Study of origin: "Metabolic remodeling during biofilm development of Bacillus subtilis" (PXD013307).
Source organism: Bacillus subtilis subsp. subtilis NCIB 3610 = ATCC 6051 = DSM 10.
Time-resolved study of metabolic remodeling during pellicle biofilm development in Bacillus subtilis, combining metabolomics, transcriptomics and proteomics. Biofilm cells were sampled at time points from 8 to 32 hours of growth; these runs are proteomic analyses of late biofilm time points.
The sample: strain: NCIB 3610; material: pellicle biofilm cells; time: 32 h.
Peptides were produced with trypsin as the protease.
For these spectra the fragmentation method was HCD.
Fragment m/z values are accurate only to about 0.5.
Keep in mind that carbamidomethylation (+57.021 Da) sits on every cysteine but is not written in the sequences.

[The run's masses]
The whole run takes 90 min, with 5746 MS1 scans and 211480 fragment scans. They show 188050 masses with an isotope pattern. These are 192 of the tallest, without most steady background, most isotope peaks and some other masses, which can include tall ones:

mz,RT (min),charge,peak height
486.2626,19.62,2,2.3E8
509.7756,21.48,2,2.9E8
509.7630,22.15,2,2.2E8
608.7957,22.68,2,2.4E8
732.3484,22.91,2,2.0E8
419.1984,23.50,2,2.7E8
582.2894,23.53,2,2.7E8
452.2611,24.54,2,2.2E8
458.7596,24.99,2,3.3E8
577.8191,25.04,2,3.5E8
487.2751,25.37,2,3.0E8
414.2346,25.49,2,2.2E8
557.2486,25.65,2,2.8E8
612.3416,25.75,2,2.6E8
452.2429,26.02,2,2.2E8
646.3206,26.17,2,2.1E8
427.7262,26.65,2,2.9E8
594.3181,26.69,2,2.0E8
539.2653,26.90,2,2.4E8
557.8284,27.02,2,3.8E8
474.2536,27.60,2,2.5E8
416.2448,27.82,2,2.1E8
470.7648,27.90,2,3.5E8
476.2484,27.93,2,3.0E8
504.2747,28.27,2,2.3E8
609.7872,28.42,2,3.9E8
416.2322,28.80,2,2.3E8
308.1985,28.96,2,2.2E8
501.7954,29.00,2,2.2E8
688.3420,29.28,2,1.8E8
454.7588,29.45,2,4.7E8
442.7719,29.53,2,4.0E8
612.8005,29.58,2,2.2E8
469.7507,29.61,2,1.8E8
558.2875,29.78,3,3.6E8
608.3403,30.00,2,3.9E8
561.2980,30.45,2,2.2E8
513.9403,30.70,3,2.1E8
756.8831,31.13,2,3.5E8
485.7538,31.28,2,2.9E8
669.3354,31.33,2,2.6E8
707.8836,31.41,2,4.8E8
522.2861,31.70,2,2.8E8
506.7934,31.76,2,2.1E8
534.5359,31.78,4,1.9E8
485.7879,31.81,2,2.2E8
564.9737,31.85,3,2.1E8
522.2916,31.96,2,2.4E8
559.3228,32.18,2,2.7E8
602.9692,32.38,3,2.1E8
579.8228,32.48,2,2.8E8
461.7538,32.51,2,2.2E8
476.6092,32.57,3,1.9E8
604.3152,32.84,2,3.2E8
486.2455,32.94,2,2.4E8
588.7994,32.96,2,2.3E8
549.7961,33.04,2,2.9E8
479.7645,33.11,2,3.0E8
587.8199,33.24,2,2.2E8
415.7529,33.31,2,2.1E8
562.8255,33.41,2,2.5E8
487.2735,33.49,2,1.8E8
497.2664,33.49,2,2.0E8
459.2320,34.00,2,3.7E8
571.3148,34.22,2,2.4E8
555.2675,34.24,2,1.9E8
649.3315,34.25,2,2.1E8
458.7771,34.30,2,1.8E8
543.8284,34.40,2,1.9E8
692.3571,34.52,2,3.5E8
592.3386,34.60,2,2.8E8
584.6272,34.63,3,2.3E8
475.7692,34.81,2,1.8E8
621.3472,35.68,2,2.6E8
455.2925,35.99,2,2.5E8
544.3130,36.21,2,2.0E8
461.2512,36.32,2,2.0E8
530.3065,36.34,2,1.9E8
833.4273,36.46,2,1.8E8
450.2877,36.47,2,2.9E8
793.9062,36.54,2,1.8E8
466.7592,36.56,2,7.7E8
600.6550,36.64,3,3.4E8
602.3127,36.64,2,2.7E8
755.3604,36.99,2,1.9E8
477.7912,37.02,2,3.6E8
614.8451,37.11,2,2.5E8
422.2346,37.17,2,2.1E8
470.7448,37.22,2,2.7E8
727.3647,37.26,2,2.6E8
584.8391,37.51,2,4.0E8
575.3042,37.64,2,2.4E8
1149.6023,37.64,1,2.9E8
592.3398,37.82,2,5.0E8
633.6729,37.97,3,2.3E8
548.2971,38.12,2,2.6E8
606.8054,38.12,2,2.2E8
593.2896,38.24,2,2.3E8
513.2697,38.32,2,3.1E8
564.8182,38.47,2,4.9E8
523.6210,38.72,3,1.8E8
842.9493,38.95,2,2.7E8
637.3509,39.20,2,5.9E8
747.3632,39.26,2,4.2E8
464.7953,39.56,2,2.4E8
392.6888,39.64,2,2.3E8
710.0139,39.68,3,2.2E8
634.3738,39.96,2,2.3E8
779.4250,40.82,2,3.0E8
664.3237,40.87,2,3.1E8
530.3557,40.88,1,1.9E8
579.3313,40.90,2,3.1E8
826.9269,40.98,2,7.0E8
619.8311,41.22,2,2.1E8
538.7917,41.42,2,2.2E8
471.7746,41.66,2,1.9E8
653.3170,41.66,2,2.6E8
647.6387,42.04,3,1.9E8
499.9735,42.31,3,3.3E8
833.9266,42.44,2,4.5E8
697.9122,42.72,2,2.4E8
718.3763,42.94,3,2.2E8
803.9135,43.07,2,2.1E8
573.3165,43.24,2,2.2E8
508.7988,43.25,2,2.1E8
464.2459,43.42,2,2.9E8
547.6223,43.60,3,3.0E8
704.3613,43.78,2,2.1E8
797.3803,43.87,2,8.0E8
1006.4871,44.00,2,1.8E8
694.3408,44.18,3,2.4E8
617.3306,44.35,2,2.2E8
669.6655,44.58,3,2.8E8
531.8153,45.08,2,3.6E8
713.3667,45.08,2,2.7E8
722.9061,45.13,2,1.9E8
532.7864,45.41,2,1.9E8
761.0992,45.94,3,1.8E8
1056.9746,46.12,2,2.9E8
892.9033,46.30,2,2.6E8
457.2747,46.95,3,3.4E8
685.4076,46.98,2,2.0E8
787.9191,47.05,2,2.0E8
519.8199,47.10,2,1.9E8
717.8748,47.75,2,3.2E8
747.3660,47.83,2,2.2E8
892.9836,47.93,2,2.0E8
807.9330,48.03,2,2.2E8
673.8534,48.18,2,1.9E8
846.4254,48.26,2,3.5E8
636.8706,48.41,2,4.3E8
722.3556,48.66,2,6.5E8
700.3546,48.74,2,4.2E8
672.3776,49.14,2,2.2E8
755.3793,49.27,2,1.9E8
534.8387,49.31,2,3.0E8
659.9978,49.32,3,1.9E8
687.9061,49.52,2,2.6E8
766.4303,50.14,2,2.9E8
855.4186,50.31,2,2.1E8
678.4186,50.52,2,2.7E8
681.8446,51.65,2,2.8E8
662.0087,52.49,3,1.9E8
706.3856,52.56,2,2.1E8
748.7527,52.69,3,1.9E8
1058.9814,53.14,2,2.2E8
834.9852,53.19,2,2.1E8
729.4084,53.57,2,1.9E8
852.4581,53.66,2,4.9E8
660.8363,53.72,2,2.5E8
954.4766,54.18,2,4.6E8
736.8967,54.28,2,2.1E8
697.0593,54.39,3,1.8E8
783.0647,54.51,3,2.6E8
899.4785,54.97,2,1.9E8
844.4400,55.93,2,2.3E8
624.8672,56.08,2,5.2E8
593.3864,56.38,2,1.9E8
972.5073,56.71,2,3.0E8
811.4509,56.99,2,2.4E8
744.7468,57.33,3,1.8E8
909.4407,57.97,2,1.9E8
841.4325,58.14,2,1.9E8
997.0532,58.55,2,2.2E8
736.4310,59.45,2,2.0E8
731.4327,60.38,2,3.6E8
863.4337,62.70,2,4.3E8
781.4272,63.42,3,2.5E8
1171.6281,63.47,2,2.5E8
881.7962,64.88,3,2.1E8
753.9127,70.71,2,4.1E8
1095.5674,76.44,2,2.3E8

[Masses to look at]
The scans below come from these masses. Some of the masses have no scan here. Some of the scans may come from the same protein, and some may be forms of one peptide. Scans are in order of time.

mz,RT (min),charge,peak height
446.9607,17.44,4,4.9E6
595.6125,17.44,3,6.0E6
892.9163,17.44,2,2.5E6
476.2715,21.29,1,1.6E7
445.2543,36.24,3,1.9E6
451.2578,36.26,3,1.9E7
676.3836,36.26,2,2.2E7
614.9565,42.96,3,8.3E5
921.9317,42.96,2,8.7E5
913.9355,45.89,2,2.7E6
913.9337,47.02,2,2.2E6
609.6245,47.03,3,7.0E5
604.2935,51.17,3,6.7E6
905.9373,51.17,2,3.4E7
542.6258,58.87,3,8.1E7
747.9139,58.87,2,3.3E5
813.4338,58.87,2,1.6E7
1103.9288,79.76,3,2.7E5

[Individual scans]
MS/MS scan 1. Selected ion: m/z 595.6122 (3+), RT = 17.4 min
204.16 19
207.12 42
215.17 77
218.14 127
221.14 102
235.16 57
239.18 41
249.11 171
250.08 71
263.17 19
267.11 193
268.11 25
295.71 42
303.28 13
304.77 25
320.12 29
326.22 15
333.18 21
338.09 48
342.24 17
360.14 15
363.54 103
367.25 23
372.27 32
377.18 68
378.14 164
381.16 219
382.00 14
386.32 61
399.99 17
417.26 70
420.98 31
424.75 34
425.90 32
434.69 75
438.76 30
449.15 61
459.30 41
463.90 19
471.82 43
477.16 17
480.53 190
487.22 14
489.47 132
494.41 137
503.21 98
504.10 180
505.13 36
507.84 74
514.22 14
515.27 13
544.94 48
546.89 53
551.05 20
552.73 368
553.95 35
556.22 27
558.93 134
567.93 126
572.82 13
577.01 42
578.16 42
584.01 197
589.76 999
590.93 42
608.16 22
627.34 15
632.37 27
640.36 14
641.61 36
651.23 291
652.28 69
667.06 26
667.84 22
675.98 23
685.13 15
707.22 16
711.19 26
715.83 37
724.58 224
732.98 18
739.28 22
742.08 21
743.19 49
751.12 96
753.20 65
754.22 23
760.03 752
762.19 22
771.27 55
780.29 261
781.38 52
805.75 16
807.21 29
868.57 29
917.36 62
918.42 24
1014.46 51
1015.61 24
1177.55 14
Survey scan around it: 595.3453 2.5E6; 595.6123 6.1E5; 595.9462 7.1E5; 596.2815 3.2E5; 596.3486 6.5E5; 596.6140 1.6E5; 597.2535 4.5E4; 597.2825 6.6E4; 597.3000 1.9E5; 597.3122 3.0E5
Top hit: EHANRYPHEFSGGQR
Estimated probability: 99%
Ion assignments: {"b2-H2O": 249.11, "b2": 267.11, "b3-H2O": 320.12, "b3": 338.09, "y4": 417.26, "b7++": 434.69, "y8++": 459.30, "b8-H2O++": 494.41, "b8++": 503.21, "y5": 504.10, "y5 isotope": 505.13, "y9++": 507.84, "y14+++": 552.73, "b9-H2O++": 558.93, "b9++": 567.93, "b5": 608.16, "y6": 651.23, "y6 isotope": 652.28, "y12++": 724.58, "y13-H2O++ or y13-NH3++": 751.12, "y13++": 760.03, "b6": 771.27, "y7": 780.29, "y7 isotope": 781.38, "y8": 917.36, "y8 isotope": 918.42, "y9": 1014.46, "y9 isotope": 1015.61}

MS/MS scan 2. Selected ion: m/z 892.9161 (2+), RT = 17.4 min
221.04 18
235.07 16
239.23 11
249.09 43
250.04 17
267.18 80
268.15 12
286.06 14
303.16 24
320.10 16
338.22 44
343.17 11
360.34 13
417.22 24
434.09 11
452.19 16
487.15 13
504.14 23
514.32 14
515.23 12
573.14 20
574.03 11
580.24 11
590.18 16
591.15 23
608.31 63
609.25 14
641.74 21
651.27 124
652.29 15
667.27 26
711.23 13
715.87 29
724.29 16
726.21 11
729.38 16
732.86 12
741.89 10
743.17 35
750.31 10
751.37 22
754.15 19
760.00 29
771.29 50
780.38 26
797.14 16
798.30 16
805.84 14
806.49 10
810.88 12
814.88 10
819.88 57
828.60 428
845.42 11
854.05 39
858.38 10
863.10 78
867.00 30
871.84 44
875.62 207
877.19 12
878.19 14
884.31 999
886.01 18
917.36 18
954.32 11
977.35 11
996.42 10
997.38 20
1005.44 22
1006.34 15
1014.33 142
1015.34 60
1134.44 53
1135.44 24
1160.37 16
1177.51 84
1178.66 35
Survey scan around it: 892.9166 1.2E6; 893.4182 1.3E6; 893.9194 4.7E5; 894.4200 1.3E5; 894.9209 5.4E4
The same neutral mass as scan 1, at another charge and at about the same time. Shared peaks include scan 1's b5, b6, y4, y5, y6, y7, y9 and y13++.
Top hit: EHANRYPHEFSGGQR
Estimated probability: 99%
Ion assignments: {"b2-H2O": 249.09, "b2": 267.18, "y2": 303.16, "b3": 338.22, "y4": 417.22, "y5": 504.14, "b5-NH3": 591.15, "b5": 608.31, "b5 isotope": 609.25, "y6": 651.27, "y6 isotope": 652.29, "y11++": 667.27, "y13++": 760.00, "b6": 771.29, "y7": 780.38, "y14++": 828.60, "precursor-H2O++": 884.31, "b8": 1005.44, "b8 isotope": 1006.34, "y9": 1014.33, "y9 isotope": 1015.34, "b9": 1134.44, "b9 isotope": 1135.44, "y10": 1177.51, "y10 isotope": 1178.66}

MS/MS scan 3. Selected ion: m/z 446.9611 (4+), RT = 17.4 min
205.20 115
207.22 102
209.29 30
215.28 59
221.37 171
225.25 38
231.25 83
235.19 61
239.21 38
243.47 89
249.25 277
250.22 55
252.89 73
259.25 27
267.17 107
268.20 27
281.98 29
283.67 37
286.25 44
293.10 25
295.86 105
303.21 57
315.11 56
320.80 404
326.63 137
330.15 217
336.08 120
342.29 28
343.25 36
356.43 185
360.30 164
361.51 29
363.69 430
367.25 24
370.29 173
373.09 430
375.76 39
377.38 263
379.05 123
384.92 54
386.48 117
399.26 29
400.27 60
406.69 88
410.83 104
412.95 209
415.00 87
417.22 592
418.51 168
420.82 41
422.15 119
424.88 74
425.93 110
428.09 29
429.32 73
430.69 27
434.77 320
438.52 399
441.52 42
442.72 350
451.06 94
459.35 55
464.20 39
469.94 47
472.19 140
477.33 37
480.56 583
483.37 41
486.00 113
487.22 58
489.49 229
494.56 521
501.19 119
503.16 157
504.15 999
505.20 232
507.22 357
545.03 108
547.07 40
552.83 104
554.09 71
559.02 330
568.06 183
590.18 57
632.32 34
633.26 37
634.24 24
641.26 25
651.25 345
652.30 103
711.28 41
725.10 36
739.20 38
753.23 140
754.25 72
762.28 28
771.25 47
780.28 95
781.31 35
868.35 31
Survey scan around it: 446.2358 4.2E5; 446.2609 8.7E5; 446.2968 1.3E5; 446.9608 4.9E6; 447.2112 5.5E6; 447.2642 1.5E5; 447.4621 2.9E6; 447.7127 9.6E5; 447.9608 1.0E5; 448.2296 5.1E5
The same neutral mass as scan 1, at another charge and at about the same time. Shared peaks include scan 1's b7++, b8++, b9++, y4, y5, y6, y7 and y14+++.
Top hit: EHANRYPHEFSGGQR
Estimated probability: 99%
Ion assignments: {"b2": 267.17, "y2": 303.21, "b8+++": 336.08, "y3": 360.30, "b9+++": 379.05, "y4": 417.22, "b7++": 434.77, "precursor-H2O++++": 442.72, "b8++": 503.16, "y5": 504.15, "y5 isotope": 505.20, "y13+++": 507.22, "y14+++": 552.83, "b9++": 568.06, "y6": 651.25, "y6 isotope": 652.30, "b6-H2O": 753.23, "b6": 771.25, "y7": 780.28, "y7 isotope": 781.31, "b7": 868.35}

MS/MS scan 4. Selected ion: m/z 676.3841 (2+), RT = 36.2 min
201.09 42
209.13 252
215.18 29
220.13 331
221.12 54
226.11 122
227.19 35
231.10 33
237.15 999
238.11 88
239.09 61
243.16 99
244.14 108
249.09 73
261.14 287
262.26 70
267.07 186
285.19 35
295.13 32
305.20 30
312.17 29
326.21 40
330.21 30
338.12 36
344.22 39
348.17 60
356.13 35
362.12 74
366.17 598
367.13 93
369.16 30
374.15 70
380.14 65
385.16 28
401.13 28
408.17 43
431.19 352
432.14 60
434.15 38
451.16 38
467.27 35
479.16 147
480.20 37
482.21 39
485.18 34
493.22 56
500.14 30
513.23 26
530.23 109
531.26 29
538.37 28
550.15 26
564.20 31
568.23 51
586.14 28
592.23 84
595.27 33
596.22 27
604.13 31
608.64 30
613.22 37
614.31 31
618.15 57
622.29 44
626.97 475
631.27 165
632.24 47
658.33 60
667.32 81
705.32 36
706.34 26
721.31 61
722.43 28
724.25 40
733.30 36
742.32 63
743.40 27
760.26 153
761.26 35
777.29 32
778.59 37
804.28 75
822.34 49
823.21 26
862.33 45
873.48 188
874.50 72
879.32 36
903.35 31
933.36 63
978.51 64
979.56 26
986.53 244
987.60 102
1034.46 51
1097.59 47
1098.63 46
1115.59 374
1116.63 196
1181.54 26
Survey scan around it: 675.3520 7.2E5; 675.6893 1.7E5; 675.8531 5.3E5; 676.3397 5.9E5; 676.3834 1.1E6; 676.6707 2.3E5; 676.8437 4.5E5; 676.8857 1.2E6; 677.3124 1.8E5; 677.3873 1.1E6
Top hit: VHELLETVGLNK
Estimated probability: 99%
Ion assignments: {"a2": 209.13, "b2": 237.15, "y2-H2O": 243.16, "y2-NH3": 244.14, "y2": 261.14, "a3": 338.12, "b3-H2O": 348.17, "y3-H2O": 356.13, "b3": 366.17, "b3 isotope": 367.13, "y3": 374.15, "y4": 431.19, "y4 isotope": 432.14, "a4": 451.16, "b4": 479.16, "b4 isotope": 480.20, "y5-NH3": 513.23, "y5": 530.23, "y5 isotope": 531.26, "a5": 564.20, "b5": 592.23, "y11++": 626.97, "y6": 631.27, "y6 isotope": 632.24, "precursor-H2O++": 667.32, "b6": 721.31, "b6 isotope": 722.43, "y7-H2O": 742.32, "y7": 760.26, "y7 isotope": 761.26, "b7-H2O": 804.28, "b7": 822.34, "b7 isotope": 823.21, "y8": 873.48, "y8 isotope": 874.50, "b8-H2O": 903.35, "b9": 978.51, "b9 isotope": 979.56, "y9": 986.53, "y9 isotope": 987.60, "y10-H2O": 1097.59, "y10": 1115.59, "y10 isotope": 1116.63}

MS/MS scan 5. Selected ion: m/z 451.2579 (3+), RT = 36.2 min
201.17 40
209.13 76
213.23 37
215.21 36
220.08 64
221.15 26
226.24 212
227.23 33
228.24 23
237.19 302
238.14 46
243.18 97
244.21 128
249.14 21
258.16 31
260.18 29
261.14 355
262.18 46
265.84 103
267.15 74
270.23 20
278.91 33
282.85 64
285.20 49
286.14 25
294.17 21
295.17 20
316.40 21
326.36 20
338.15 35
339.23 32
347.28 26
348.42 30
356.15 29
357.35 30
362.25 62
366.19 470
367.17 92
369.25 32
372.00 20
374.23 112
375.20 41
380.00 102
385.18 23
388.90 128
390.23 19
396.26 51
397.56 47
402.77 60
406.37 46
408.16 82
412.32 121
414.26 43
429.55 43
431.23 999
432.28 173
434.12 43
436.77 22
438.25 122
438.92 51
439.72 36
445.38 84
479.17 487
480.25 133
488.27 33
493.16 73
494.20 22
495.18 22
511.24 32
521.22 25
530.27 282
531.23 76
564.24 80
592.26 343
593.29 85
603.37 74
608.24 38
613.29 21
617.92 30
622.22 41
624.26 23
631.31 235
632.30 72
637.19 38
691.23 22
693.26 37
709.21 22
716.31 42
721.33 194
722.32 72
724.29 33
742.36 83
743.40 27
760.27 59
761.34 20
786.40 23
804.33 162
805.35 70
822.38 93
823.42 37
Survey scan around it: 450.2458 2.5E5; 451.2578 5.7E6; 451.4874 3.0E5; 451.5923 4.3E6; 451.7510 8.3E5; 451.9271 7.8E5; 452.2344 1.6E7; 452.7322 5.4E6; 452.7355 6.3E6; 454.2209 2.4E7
Same neutral mass as scan 4, at another charge and at about the same time. The peaks in common include that scan's b6, b7, y2, y3, y4, y5, y6 and y7.
Top hit: VHELLETVGLNK
Estimated probability: 99%
Ion assignments: {"a2": 209.13, "b2": 237.19, "y2-H2O": 243.18, "y2": 261.14, "y5++": 265.84, "a3": 338.15, "b3": 366.19, "b3 isotope": 367.17, "y3": 374.23, "y4": 431.23, "y4 isotope": 432.28, "precursor-H2O+++": 445.38, "b4": 479.17, "b4 isotope": 480.25, "y5": 530.27, "y5 isotope": 531.23, "b5": 592.26, "b5 isotope": 593.29, "y6": 631.31, "y6 isotope": 632.30, "b6": 721.33, "b6 isotope": 722.32, "y7-H2O": 742.36, "y7-H2O isotope": 743.40, "y7": 760.27, "y7 isotope": 761.34, "b7-H2O": 804.33, "b7-H2O isotope": 805.35, "b7": 822.38, "b7 isotope": 823.42}

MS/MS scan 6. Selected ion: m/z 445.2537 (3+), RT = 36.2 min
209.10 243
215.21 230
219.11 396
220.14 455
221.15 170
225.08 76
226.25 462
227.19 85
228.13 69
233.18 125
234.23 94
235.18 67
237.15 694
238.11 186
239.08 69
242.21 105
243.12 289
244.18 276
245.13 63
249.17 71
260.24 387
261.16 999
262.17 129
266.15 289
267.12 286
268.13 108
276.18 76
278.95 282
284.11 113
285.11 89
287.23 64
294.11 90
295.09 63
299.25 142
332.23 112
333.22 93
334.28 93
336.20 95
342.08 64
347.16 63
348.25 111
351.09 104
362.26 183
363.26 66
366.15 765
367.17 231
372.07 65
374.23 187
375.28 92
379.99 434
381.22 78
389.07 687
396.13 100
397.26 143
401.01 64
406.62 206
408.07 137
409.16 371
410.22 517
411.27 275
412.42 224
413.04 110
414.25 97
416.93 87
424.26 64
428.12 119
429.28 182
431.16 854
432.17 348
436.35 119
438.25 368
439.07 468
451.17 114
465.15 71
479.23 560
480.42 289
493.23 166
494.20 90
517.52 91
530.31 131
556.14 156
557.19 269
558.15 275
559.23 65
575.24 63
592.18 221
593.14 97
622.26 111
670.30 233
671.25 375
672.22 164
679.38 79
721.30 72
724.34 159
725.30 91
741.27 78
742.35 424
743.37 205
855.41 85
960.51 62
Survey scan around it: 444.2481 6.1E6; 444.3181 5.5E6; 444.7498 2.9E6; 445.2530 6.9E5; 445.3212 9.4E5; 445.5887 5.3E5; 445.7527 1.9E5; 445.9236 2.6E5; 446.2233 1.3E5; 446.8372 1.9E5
Compared with scan 5, the neutral mass is about 18.01 Da lighter. Shared peaks include that scan's b2, b3, b4, b6, y2, y3, y4 and y5. Moved by the same mass: that scan's y7 to 742.35.
Top hit: VHELLET[-18.0106]VGLNK
Estimated probability: 70%
Other possibilities: VHELLE[-18.0106]TVGLNK (prob. 20%)
The fragments leave the site open.
Ion assignments, taking the likeliest candidate: {"a2": 209.10, "b2-H2O": 219.11, "b2": 237.15, "y2-H2O": 243.12, "y2": 261.16, "b3": 366.15, "b3 isotope": 367.17, "y3": 374.23, "y4": 431.16, "y4 isotope": 432.17, "b4": 479.23, "y5": 530.31, "b6": 721.30, "y7": 742.35, "y7 isotope": 743.37, "y8": 855.41, "b9": 960.51}

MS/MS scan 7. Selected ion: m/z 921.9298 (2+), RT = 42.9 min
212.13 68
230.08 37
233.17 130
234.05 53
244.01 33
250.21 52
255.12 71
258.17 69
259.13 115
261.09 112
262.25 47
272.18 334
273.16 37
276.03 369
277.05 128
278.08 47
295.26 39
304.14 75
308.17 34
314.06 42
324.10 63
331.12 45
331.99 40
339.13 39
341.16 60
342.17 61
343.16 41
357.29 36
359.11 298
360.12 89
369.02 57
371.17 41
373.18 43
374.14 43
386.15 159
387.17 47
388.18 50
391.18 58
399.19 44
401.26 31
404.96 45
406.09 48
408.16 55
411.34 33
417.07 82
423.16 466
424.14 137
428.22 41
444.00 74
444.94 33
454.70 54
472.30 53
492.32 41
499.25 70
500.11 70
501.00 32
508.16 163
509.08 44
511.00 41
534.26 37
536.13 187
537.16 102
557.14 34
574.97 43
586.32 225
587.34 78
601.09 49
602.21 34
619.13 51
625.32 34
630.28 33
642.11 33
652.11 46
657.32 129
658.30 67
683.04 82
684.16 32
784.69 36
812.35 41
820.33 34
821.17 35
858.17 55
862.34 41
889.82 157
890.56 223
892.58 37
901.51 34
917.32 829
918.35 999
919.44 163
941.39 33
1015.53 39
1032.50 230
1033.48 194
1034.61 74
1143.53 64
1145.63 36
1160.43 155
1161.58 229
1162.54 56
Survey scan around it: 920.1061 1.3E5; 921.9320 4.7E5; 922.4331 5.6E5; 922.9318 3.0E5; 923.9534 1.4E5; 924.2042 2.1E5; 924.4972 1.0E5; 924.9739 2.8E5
Top hit: M[+15.9949]QM[+15.9949]IFQDPYASLNPR
Estimated probability: 99%
Ion assignments: {"y2-NH3": 255.12, "b2-NH3": 259.13, "y2": 272.18, "b2": 276.03, "y3": 386.15, "y3 isotope": 387.17, "b3-NH3": 406.09, "b3": 423.16, "b3 isotope": 424.14, "y4": 499.25, "a4": 508.16, "b4": 536.13, "y5": 586.32, "y5 isotope": 587.34, "y6": 657.32, "y6 isotope": 658.30, "y7": 820.33, "y8": 917.32, "y9": 1032.50, "y10-NH3": 1143.53, "y10": 1160.43}

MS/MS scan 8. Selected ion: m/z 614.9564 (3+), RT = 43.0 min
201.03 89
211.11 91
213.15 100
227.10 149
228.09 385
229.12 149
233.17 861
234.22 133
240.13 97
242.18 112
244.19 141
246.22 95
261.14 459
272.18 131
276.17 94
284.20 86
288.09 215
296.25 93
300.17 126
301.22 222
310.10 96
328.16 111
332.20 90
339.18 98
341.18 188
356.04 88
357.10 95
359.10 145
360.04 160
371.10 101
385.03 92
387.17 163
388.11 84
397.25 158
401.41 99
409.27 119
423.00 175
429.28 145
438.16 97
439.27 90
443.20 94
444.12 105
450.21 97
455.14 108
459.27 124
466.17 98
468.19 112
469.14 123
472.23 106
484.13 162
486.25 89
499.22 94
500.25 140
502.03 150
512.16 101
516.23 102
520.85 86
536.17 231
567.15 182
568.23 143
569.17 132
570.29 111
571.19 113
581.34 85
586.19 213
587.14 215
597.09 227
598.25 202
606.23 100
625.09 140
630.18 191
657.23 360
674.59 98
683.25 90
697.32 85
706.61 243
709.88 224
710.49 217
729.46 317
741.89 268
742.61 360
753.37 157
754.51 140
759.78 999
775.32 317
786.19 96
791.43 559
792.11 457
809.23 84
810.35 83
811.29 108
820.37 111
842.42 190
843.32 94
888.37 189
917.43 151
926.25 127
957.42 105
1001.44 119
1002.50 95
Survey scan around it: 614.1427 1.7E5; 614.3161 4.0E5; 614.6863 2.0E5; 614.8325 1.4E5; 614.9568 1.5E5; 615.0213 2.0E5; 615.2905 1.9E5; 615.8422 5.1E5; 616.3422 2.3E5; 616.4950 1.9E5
The same neutral mass as scan 7, at another charge and at about the same time. The peaks in common include scan 7's b3, b4, y2, y4, y5, y6, y7 and y8.
Top hit: M[+15.9949]QM[+15.9949]IFQDPYASLNPR
Estimated probability: 90%
Ion assignments: {"y2": 272.18, "b3": 423.00, "y8++": 459.27, "y4": 499.22, "b8++": 512.16, "b4": 536.17, "y5": 586.19, "y6": 657.23, "b5": 683.25, "b12++": 729.46, "b6": 811.29, "y7": 820.37, "y8": 917.43, "b7": 926.25}

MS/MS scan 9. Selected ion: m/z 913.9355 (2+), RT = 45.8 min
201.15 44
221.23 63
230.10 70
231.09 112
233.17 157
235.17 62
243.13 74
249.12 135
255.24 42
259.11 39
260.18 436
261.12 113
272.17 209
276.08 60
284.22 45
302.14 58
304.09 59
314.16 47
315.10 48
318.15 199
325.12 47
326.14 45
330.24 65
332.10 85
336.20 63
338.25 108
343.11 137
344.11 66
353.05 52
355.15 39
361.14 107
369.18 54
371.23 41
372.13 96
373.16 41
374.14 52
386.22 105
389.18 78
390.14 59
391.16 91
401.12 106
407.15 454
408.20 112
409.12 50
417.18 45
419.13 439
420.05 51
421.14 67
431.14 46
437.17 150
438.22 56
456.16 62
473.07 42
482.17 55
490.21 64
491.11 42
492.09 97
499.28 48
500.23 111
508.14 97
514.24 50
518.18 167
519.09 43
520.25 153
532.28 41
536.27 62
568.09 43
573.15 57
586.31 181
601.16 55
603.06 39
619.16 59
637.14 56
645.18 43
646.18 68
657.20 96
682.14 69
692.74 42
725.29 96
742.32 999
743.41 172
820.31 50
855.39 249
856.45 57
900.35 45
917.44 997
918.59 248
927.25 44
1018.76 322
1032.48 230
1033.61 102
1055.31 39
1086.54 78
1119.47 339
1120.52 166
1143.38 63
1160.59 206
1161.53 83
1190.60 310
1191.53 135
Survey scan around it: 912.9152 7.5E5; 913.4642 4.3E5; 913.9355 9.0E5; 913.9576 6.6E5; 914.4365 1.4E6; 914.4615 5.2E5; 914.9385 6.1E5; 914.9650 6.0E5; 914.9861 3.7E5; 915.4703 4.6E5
Against scan 7, this peptide measures about 15.99 Da lighter. Shared peaks include that scan's y2, y3, y4, y5, y8, y9 and y10. Moved by the same mass: that scan's b2 to 260.18, b3 to 407.15, b4 to 520.25.
Top hit: MQM[+15.9949]IFQDPYASLNPR
Estimated probability: 95%
Ion assignments: {"b2-NH3": 243.13, "y2-NH3": 255.24, "b2": 260.18, "y2": 272.17, "y3-NH3": 369.18, "y3": 386.22, "b3-H2O": 389.18, "b3": 407.15, "b3 isotope": 408.20, "y4": 499.28, "b4": 520.25, "y5": 586.31, "y8": 917.44, "y8 isotope": 918.59, "y9": 1032.48, "y9 isotope": 1033.61, "y10": 1160.59, "y10 isotope": 1161.53}

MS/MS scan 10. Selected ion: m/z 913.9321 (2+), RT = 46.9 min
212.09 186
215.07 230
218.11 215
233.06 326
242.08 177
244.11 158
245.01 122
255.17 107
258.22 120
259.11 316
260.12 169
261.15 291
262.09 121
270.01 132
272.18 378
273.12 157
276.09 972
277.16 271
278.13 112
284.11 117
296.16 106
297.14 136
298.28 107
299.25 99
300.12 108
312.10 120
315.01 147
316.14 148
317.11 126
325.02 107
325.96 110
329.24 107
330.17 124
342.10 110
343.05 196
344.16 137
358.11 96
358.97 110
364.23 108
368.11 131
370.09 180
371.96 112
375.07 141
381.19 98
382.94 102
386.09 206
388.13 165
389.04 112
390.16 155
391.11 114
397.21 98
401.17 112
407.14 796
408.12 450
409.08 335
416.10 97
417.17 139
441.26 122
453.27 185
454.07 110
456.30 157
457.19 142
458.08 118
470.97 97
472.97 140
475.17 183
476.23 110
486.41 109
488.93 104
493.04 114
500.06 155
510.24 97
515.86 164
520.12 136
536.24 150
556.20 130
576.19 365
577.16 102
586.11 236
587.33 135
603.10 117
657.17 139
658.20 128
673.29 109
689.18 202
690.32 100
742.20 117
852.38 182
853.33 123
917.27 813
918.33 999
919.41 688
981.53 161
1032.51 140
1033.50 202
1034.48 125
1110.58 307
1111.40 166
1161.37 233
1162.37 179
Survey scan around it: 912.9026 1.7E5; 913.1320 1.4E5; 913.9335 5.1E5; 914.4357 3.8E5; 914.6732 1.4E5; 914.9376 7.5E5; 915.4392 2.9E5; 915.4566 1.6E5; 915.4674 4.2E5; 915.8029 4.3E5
Same precursor as scan 9. A modification may sit on another residue here, which would move the fragments between the two sites. Shared peaks include that scan's b3, b4, y2, y3, y5, y8 and y9.
Top hit: M[+15.9949]QMIFQDPYASLNPR
Estimated probability: 95%
Ion assignments: {"b2-NH3": 259.11, "y2": 272.18, "b2": 276.09, "y3-H2O": 368.11, "y3": 386.09, "b3-NH3": 390.16, "b3": 407.14, "b4": 520.12, "y5": 586.11, "y6": 657.17, "y8": 917.27, "y9": 1032.51}

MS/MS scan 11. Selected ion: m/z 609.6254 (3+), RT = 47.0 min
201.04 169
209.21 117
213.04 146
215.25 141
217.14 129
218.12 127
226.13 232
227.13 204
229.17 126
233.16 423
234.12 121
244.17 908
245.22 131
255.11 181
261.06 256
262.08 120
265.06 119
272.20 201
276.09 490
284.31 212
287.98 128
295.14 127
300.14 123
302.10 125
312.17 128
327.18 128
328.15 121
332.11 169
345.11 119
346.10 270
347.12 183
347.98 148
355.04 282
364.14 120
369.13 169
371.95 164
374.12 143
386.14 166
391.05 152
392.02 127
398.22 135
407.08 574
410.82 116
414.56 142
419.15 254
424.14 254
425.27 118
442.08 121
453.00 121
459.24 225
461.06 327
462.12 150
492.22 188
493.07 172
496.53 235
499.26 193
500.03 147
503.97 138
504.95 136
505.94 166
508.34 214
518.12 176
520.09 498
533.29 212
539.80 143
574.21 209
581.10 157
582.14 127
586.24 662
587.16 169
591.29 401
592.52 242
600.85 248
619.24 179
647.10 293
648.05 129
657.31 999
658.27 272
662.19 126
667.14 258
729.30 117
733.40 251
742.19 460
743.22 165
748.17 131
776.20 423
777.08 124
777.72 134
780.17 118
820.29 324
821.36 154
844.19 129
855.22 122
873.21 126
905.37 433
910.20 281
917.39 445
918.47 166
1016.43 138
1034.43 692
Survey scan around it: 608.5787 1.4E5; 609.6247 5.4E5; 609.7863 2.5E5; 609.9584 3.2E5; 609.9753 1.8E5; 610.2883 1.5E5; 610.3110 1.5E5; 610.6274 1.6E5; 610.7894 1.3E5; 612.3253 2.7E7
Same neutral mass as scan 9, at another charge. A modification may sit on another residue here, which would move the fragments between the two sites. Shared peaks include scan 9's b3, b4, y3, y4, y5 and y8.
Top hit: M[+15.9949]QMIFQDPYASLNPR
Estimated probability: 95%
Ion assignments: {"b2": 276.09, "y3-NH3": 369.13, "y3": 386.14, "b3": 407.08, "y7++": 410.82, "y8++": 459.24, "y4": 499.26, "b4": 520.09, "y5": 586.24, "y5 isotope": 587.16, "y6": 657.31, "y6 isotope": 658.27, "b5": 667.14, "y13++": 776.20, "y7": 820.29, "y7 isotope": 821.36, "b7": 910.20, "y8": 917.39, "y8 isotope": 918.47}

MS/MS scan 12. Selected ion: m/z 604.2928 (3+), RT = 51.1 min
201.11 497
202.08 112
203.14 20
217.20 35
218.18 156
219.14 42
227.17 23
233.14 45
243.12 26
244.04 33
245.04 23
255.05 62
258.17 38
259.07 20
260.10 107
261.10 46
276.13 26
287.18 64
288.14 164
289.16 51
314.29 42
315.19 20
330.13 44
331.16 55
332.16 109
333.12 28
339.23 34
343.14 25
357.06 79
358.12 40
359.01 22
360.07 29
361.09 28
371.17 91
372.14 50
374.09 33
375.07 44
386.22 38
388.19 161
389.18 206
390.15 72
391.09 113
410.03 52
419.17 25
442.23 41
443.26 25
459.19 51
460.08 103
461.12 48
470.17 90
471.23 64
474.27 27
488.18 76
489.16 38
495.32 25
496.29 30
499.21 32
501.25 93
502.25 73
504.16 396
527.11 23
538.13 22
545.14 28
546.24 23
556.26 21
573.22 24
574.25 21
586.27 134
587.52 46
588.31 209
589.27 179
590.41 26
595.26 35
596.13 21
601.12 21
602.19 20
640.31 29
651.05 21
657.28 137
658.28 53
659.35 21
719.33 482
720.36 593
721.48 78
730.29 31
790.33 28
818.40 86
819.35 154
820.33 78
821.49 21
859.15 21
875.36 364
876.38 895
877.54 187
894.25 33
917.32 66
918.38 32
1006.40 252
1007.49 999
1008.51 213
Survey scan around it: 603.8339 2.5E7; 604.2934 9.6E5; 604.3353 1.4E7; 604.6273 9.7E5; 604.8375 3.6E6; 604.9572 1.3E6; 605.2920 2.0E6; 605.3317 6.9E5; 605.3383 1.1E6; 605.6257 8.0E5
Against scan 10, this peptide measures about 15.99 Da lighter. Recurring here: that scan's y3, y5 and y6. Shifted by that mass: scan 10's b2 to 260.10, b3 to 391.09, b4 to 504.16.
Top hit: MQMIFQDPYASLNPR
Estimated probability: 99%
Ion assignments: {"b2": 260.10, "b3-NH3": 374.09, "y3": 386.22, "b3": 391.09, "y8++": 459.19, "y4": 499.21, "b4": 504.16, "y5": 586.27, "y6": 657.28, "y6 isotope": 658.28, "b14++": 819.35, "b7": 894.25}

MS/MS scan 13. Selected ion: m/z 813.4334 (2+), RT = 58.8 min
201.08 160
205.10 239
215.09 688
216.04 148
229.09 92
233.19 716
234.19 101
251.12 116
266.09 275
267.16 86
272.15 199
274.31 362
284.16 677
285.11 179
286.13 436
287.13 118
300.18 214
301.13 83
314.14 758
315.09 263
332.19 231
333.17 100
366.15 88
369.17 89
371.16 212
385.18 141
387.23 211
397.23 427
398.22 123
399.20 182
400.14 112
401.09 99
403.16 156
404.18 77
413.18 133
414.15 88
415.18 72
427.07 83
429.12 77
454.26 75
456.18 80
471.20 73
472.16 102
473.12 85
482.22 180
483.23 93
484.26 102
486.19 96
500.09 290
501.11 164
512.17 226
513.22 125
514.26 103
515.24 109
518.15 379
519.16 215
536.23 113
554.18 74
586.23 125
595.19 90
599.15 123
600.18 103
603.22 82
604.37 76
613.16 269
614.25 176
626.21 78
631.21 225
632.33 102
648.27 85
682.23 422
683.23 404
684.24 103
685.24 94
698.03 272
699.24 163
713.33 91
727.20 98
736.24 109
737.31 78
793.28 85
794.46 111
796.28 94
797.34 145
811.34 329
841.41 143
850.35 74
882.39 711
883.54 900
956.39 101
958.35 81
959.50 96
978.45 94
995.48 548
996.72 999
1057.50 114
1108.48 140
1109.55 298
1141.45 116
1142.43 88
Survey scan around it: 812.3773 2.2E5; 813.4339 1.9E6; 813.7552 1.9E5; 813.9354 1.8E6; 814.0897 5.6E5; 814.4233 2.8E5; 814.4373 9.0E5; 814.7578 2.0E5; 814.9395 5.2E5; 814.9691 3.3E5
Top hit: MTVADIIAEGLDIHK
Estimated probability: 99%
Ion assignments: {"a2": 205.10, "b2-H2O": 215.09, "b2": 233.19, "y2-H2O": 266.09, "y2": 284.16, "b3-H2O": 314.14, "b3": 332.19, "b4-H2O": 385.18, "y3": 397.23, "y3 isotope": 398.22, "b4": 403.16, "b5-H2O": 500.09, "y4": 512.17, "b5": 518.15, "a6": 603.22, "b6-H2O": 613.16, "b6": 631.21, "b6 isotope": 632.33, "y6": 682.23, "b8-H2O": 797.34, "y7": 811.34, "y8": 882.39, "y9-NH3": 978.45, "y9": 995.48, "y10": 1108.48}

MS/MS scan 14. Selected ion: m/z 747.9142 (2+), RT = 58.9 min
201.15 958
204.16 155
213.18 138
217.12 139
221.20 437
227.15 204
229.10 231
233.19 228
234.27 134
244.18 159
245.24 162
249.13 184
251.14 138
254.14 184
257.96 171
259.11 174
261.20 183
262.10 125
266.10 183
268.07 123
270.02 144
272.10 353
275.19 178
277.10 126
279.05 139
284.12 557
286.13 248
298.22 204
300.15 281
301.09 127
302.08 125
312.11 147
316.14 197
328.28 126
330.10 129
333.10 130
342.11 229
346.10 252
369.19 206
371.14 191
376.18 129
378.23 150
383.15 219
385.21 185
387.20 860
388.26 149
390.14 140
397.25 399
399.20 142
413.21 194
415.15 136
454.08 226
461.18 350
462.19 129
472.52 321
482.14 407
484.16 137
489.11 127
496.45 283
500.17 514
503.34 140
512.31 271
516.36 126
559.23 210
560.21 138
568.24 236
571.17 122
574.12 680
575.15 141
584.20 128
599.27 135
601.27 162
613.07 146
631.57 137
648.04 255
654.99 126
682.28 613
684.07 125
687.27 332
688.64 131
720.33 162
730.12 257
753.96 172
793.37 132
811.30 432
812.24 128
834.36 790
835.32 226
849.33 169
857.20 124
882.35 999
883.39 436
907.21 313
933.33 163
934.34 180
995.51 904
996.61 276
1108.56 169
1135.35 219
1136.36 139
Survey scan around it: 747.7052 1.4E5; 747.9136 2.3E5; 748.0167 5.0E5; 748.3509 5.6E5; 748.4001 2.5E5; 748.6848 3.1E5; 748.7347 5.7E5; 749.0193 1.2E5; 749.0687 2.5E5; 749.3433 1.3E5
Against scan 13, the neutral mass is about 131.04 Da lighter. The two peak together, so the shorter may have broken off the longer in the ion source. The peaks in common include scan 13's y2, y3, y4, y6, y7, y8, y9 and y10. Shifted by that mass: that scan's b3 to 201.15 (b2 here), b4 to 272.10 (b3 here), b5 to 387.20 (b4 here), b6 to 500.17 (b5 here).
Top hit: TVADIIAEGLDIHK
Estimated probability: 99%
Ion assignments: {"b2": 201.15, "a3": 244.18, "b3-H2O": 254.14, "y2-H2O": 266.10, "b3": 272.10, "y2": 284.12, "b4-H2O": 369.19, "b4": 387.20, "b4 isotope": 388.26, "y3": 397.25, "b5-H2O": 482.14, "b5": 500.17, "y4": 512.31, "y12++": 648.04, "y6": 682.28, "y7": 811.30, "y7 isotope": 812.24, "y8": 882.35, "y8 isotope": 883.39, "y9": 995.51, "y9 isotope": 996.61, "y10": 1108.56}

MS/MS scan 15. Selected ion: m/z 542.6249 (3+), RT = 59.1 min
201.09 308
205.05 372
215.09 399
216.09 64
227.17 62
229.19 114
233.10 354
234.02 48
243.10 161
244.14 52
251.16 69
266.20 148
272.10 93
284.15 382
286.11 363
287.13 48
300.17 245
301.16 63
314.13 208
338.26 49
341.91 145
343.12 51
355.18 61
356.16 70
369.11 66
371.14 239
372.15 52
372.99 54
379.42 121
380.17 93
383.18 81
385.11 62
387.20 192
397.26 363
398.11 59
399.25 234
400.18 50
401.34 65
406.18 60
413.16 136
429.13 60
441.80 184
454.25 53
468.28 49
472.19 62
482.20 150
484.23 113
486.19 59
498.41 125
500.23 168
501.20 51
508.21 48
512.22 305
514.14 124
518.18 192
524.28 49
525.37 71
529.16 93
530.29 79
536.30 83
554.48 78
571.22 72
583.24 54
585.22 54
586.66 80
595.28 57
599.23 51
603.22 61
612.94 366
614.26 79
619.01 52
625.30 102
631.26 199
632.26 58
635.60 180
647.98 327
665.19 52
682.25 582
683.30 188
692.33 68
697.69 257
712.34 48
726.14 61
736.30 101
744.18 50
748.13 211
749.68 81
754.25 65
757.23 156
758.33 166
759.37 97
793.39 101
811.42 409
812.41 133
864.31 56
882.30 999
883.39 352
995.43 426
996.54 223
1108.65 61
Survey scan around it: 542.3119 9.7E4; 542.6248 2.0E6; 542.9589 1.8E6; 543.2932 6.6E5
The same neutral mass as scan 13, in a different charge state and at about the same time. Shared peaks include that scan's y2, y3, y4, y6, y7, y8, y9 and y10.
Top hit: MTVADIIAEGLDIHK
Estimated probability: 99%
Ion assignments: {"a2": 205.05, "b2": 233.10, "y2-H2O": 266.20, "y2": 284.15, "b3-H2O": 314.13, "y6++": 341.91, "b4-H2O": 385.11, "y3": 397.26, "y3 isotope": 398.11, "b8-H2O++": 399.25, "y7++": 406.18, "y8++": 441.80, "y9++": 498.41, "b5-H2O": 500.23, "y4": 512.22, "b5": 518.18, "y5": 625.30, "b6": 631.26, "b6 isotope": 632.26, "y12++": 647.98, "y6": 682.25, "y6 isotope": 683.30, "y13++": 697.69, "y14++": 748.13, "y7-H2O": 793.39, "y7": 811.42, "y7 isotope": 812.41, "y8": 882.30, "y8 isotope": 883.39, "y9": 995.43, "y9 isotope": 996.54, "y10": 1108.65}

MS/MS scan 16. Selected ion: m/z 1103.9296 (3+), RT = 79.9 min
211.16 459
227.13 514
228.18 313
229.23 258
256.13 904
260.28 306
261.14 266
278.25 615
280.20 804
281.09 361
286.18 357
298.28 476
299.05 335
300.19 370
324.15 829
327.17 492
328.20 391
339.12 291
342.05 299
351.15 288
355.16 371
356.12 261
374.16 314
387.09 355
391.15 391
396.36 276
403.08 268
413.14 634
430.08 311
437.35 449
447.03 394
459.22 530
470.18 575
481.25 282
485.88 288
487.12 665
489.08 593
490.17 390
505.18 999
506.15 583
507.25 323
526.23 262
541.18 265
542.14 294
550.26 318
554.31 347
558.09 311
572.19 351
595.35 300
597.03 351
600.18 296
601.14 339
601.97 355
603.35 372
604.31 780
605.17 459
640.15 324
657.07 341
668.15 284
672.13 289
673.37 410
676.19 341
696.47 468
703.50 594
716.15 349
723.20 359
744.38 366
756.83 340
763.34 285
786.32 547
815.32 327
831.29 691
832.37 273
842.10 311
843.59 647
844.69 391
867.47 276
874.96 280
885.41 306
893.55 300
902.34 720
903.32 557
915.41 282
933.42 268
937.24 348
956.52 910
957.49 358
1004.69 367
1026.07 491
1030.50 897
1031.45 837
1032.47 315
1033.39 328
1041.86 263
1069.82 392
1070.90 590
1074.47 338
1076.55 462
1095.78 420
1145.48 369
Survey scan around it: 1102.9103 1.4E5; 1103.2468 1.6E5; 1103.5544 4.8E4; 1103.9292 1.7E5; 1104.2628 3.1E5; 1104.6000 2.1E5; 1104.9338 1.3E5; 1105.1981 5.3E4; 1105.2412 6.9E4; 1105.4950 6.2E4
Top hit: ALAVDPEFIIADEPISALDVSIQAQVVNLMK
Estimated probability: 99%
Ion assignments: {"b3": 256.13, "y2": 278.25, "b4": 355.16, "y3": 391.15, "b5": 470.18, "y4": 505.18, "y5": 604.31, "y6": 703.50, "y7": 831.29, "y7 isotope": 832.37, "y8": 902.34, "y17++": 915.41, "b18++": 933.42, "b9": 956.52, "b9 isotope": 957.49, "y9": 1030.50}

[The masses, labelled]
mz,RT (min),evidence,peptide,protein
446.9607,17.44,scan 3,EHANRYPHEFSGGQR,oppF
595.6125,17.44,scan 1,EHANRYPHEFSGGQR,oppF
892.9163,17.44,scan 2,EHANRYPHEFSGGQR,oppF
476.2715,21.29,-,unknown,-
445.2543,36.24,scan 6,VHELLET[-18.0106]VGLNK (site uncertain),oppF
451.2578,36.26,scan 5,VHELLETVGLNK,oppF
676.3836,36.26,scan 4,VHELLETVGLNK,oppF
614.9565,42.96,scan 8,M[+15.9949]QM[+15.9949]IFQDPYASLNPR,oppF
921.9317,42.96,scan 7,M[+15.9949]QM[+15.9949]IFQDPYASLNPR,oppF
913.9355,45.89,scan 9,MQM[+15.9949]IFQDPYASLNPR,oppF
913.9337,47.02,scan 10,M[+15.9949]QMIFQDPYASLNPR,oppF
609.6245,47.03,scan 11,M[+15.9949]QMIFQDPYASLNPR,oppF
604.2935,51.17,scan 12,MQMIFQDPYASLNPR,oppF
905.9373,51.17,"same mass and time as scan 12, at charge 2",MQMIFQDPYASLNPR,oppF
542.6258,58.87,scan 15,MTVADIIAEGLDIHK,oppF
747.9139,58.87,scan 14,TVADIIAEGLDIHK,oppF
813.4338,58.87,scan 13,MTVADIIAEGLDIHK,oppF
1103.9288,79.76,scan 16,ALAVDPEFIIADEPISALDVSIQAQVVNLMK,oppF

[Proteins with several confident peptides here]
- Scans 1, 2, 3, 4, 5, 6, 7, 8, 9, 10, 11, 12, 13, 14, 15 and 16: 6 peptides of Oligopeptide transport ATP-binding protein OppF (oppF, P24137). These scans cover residues 89-118, 130-156 and 164-194 of its 305 residues.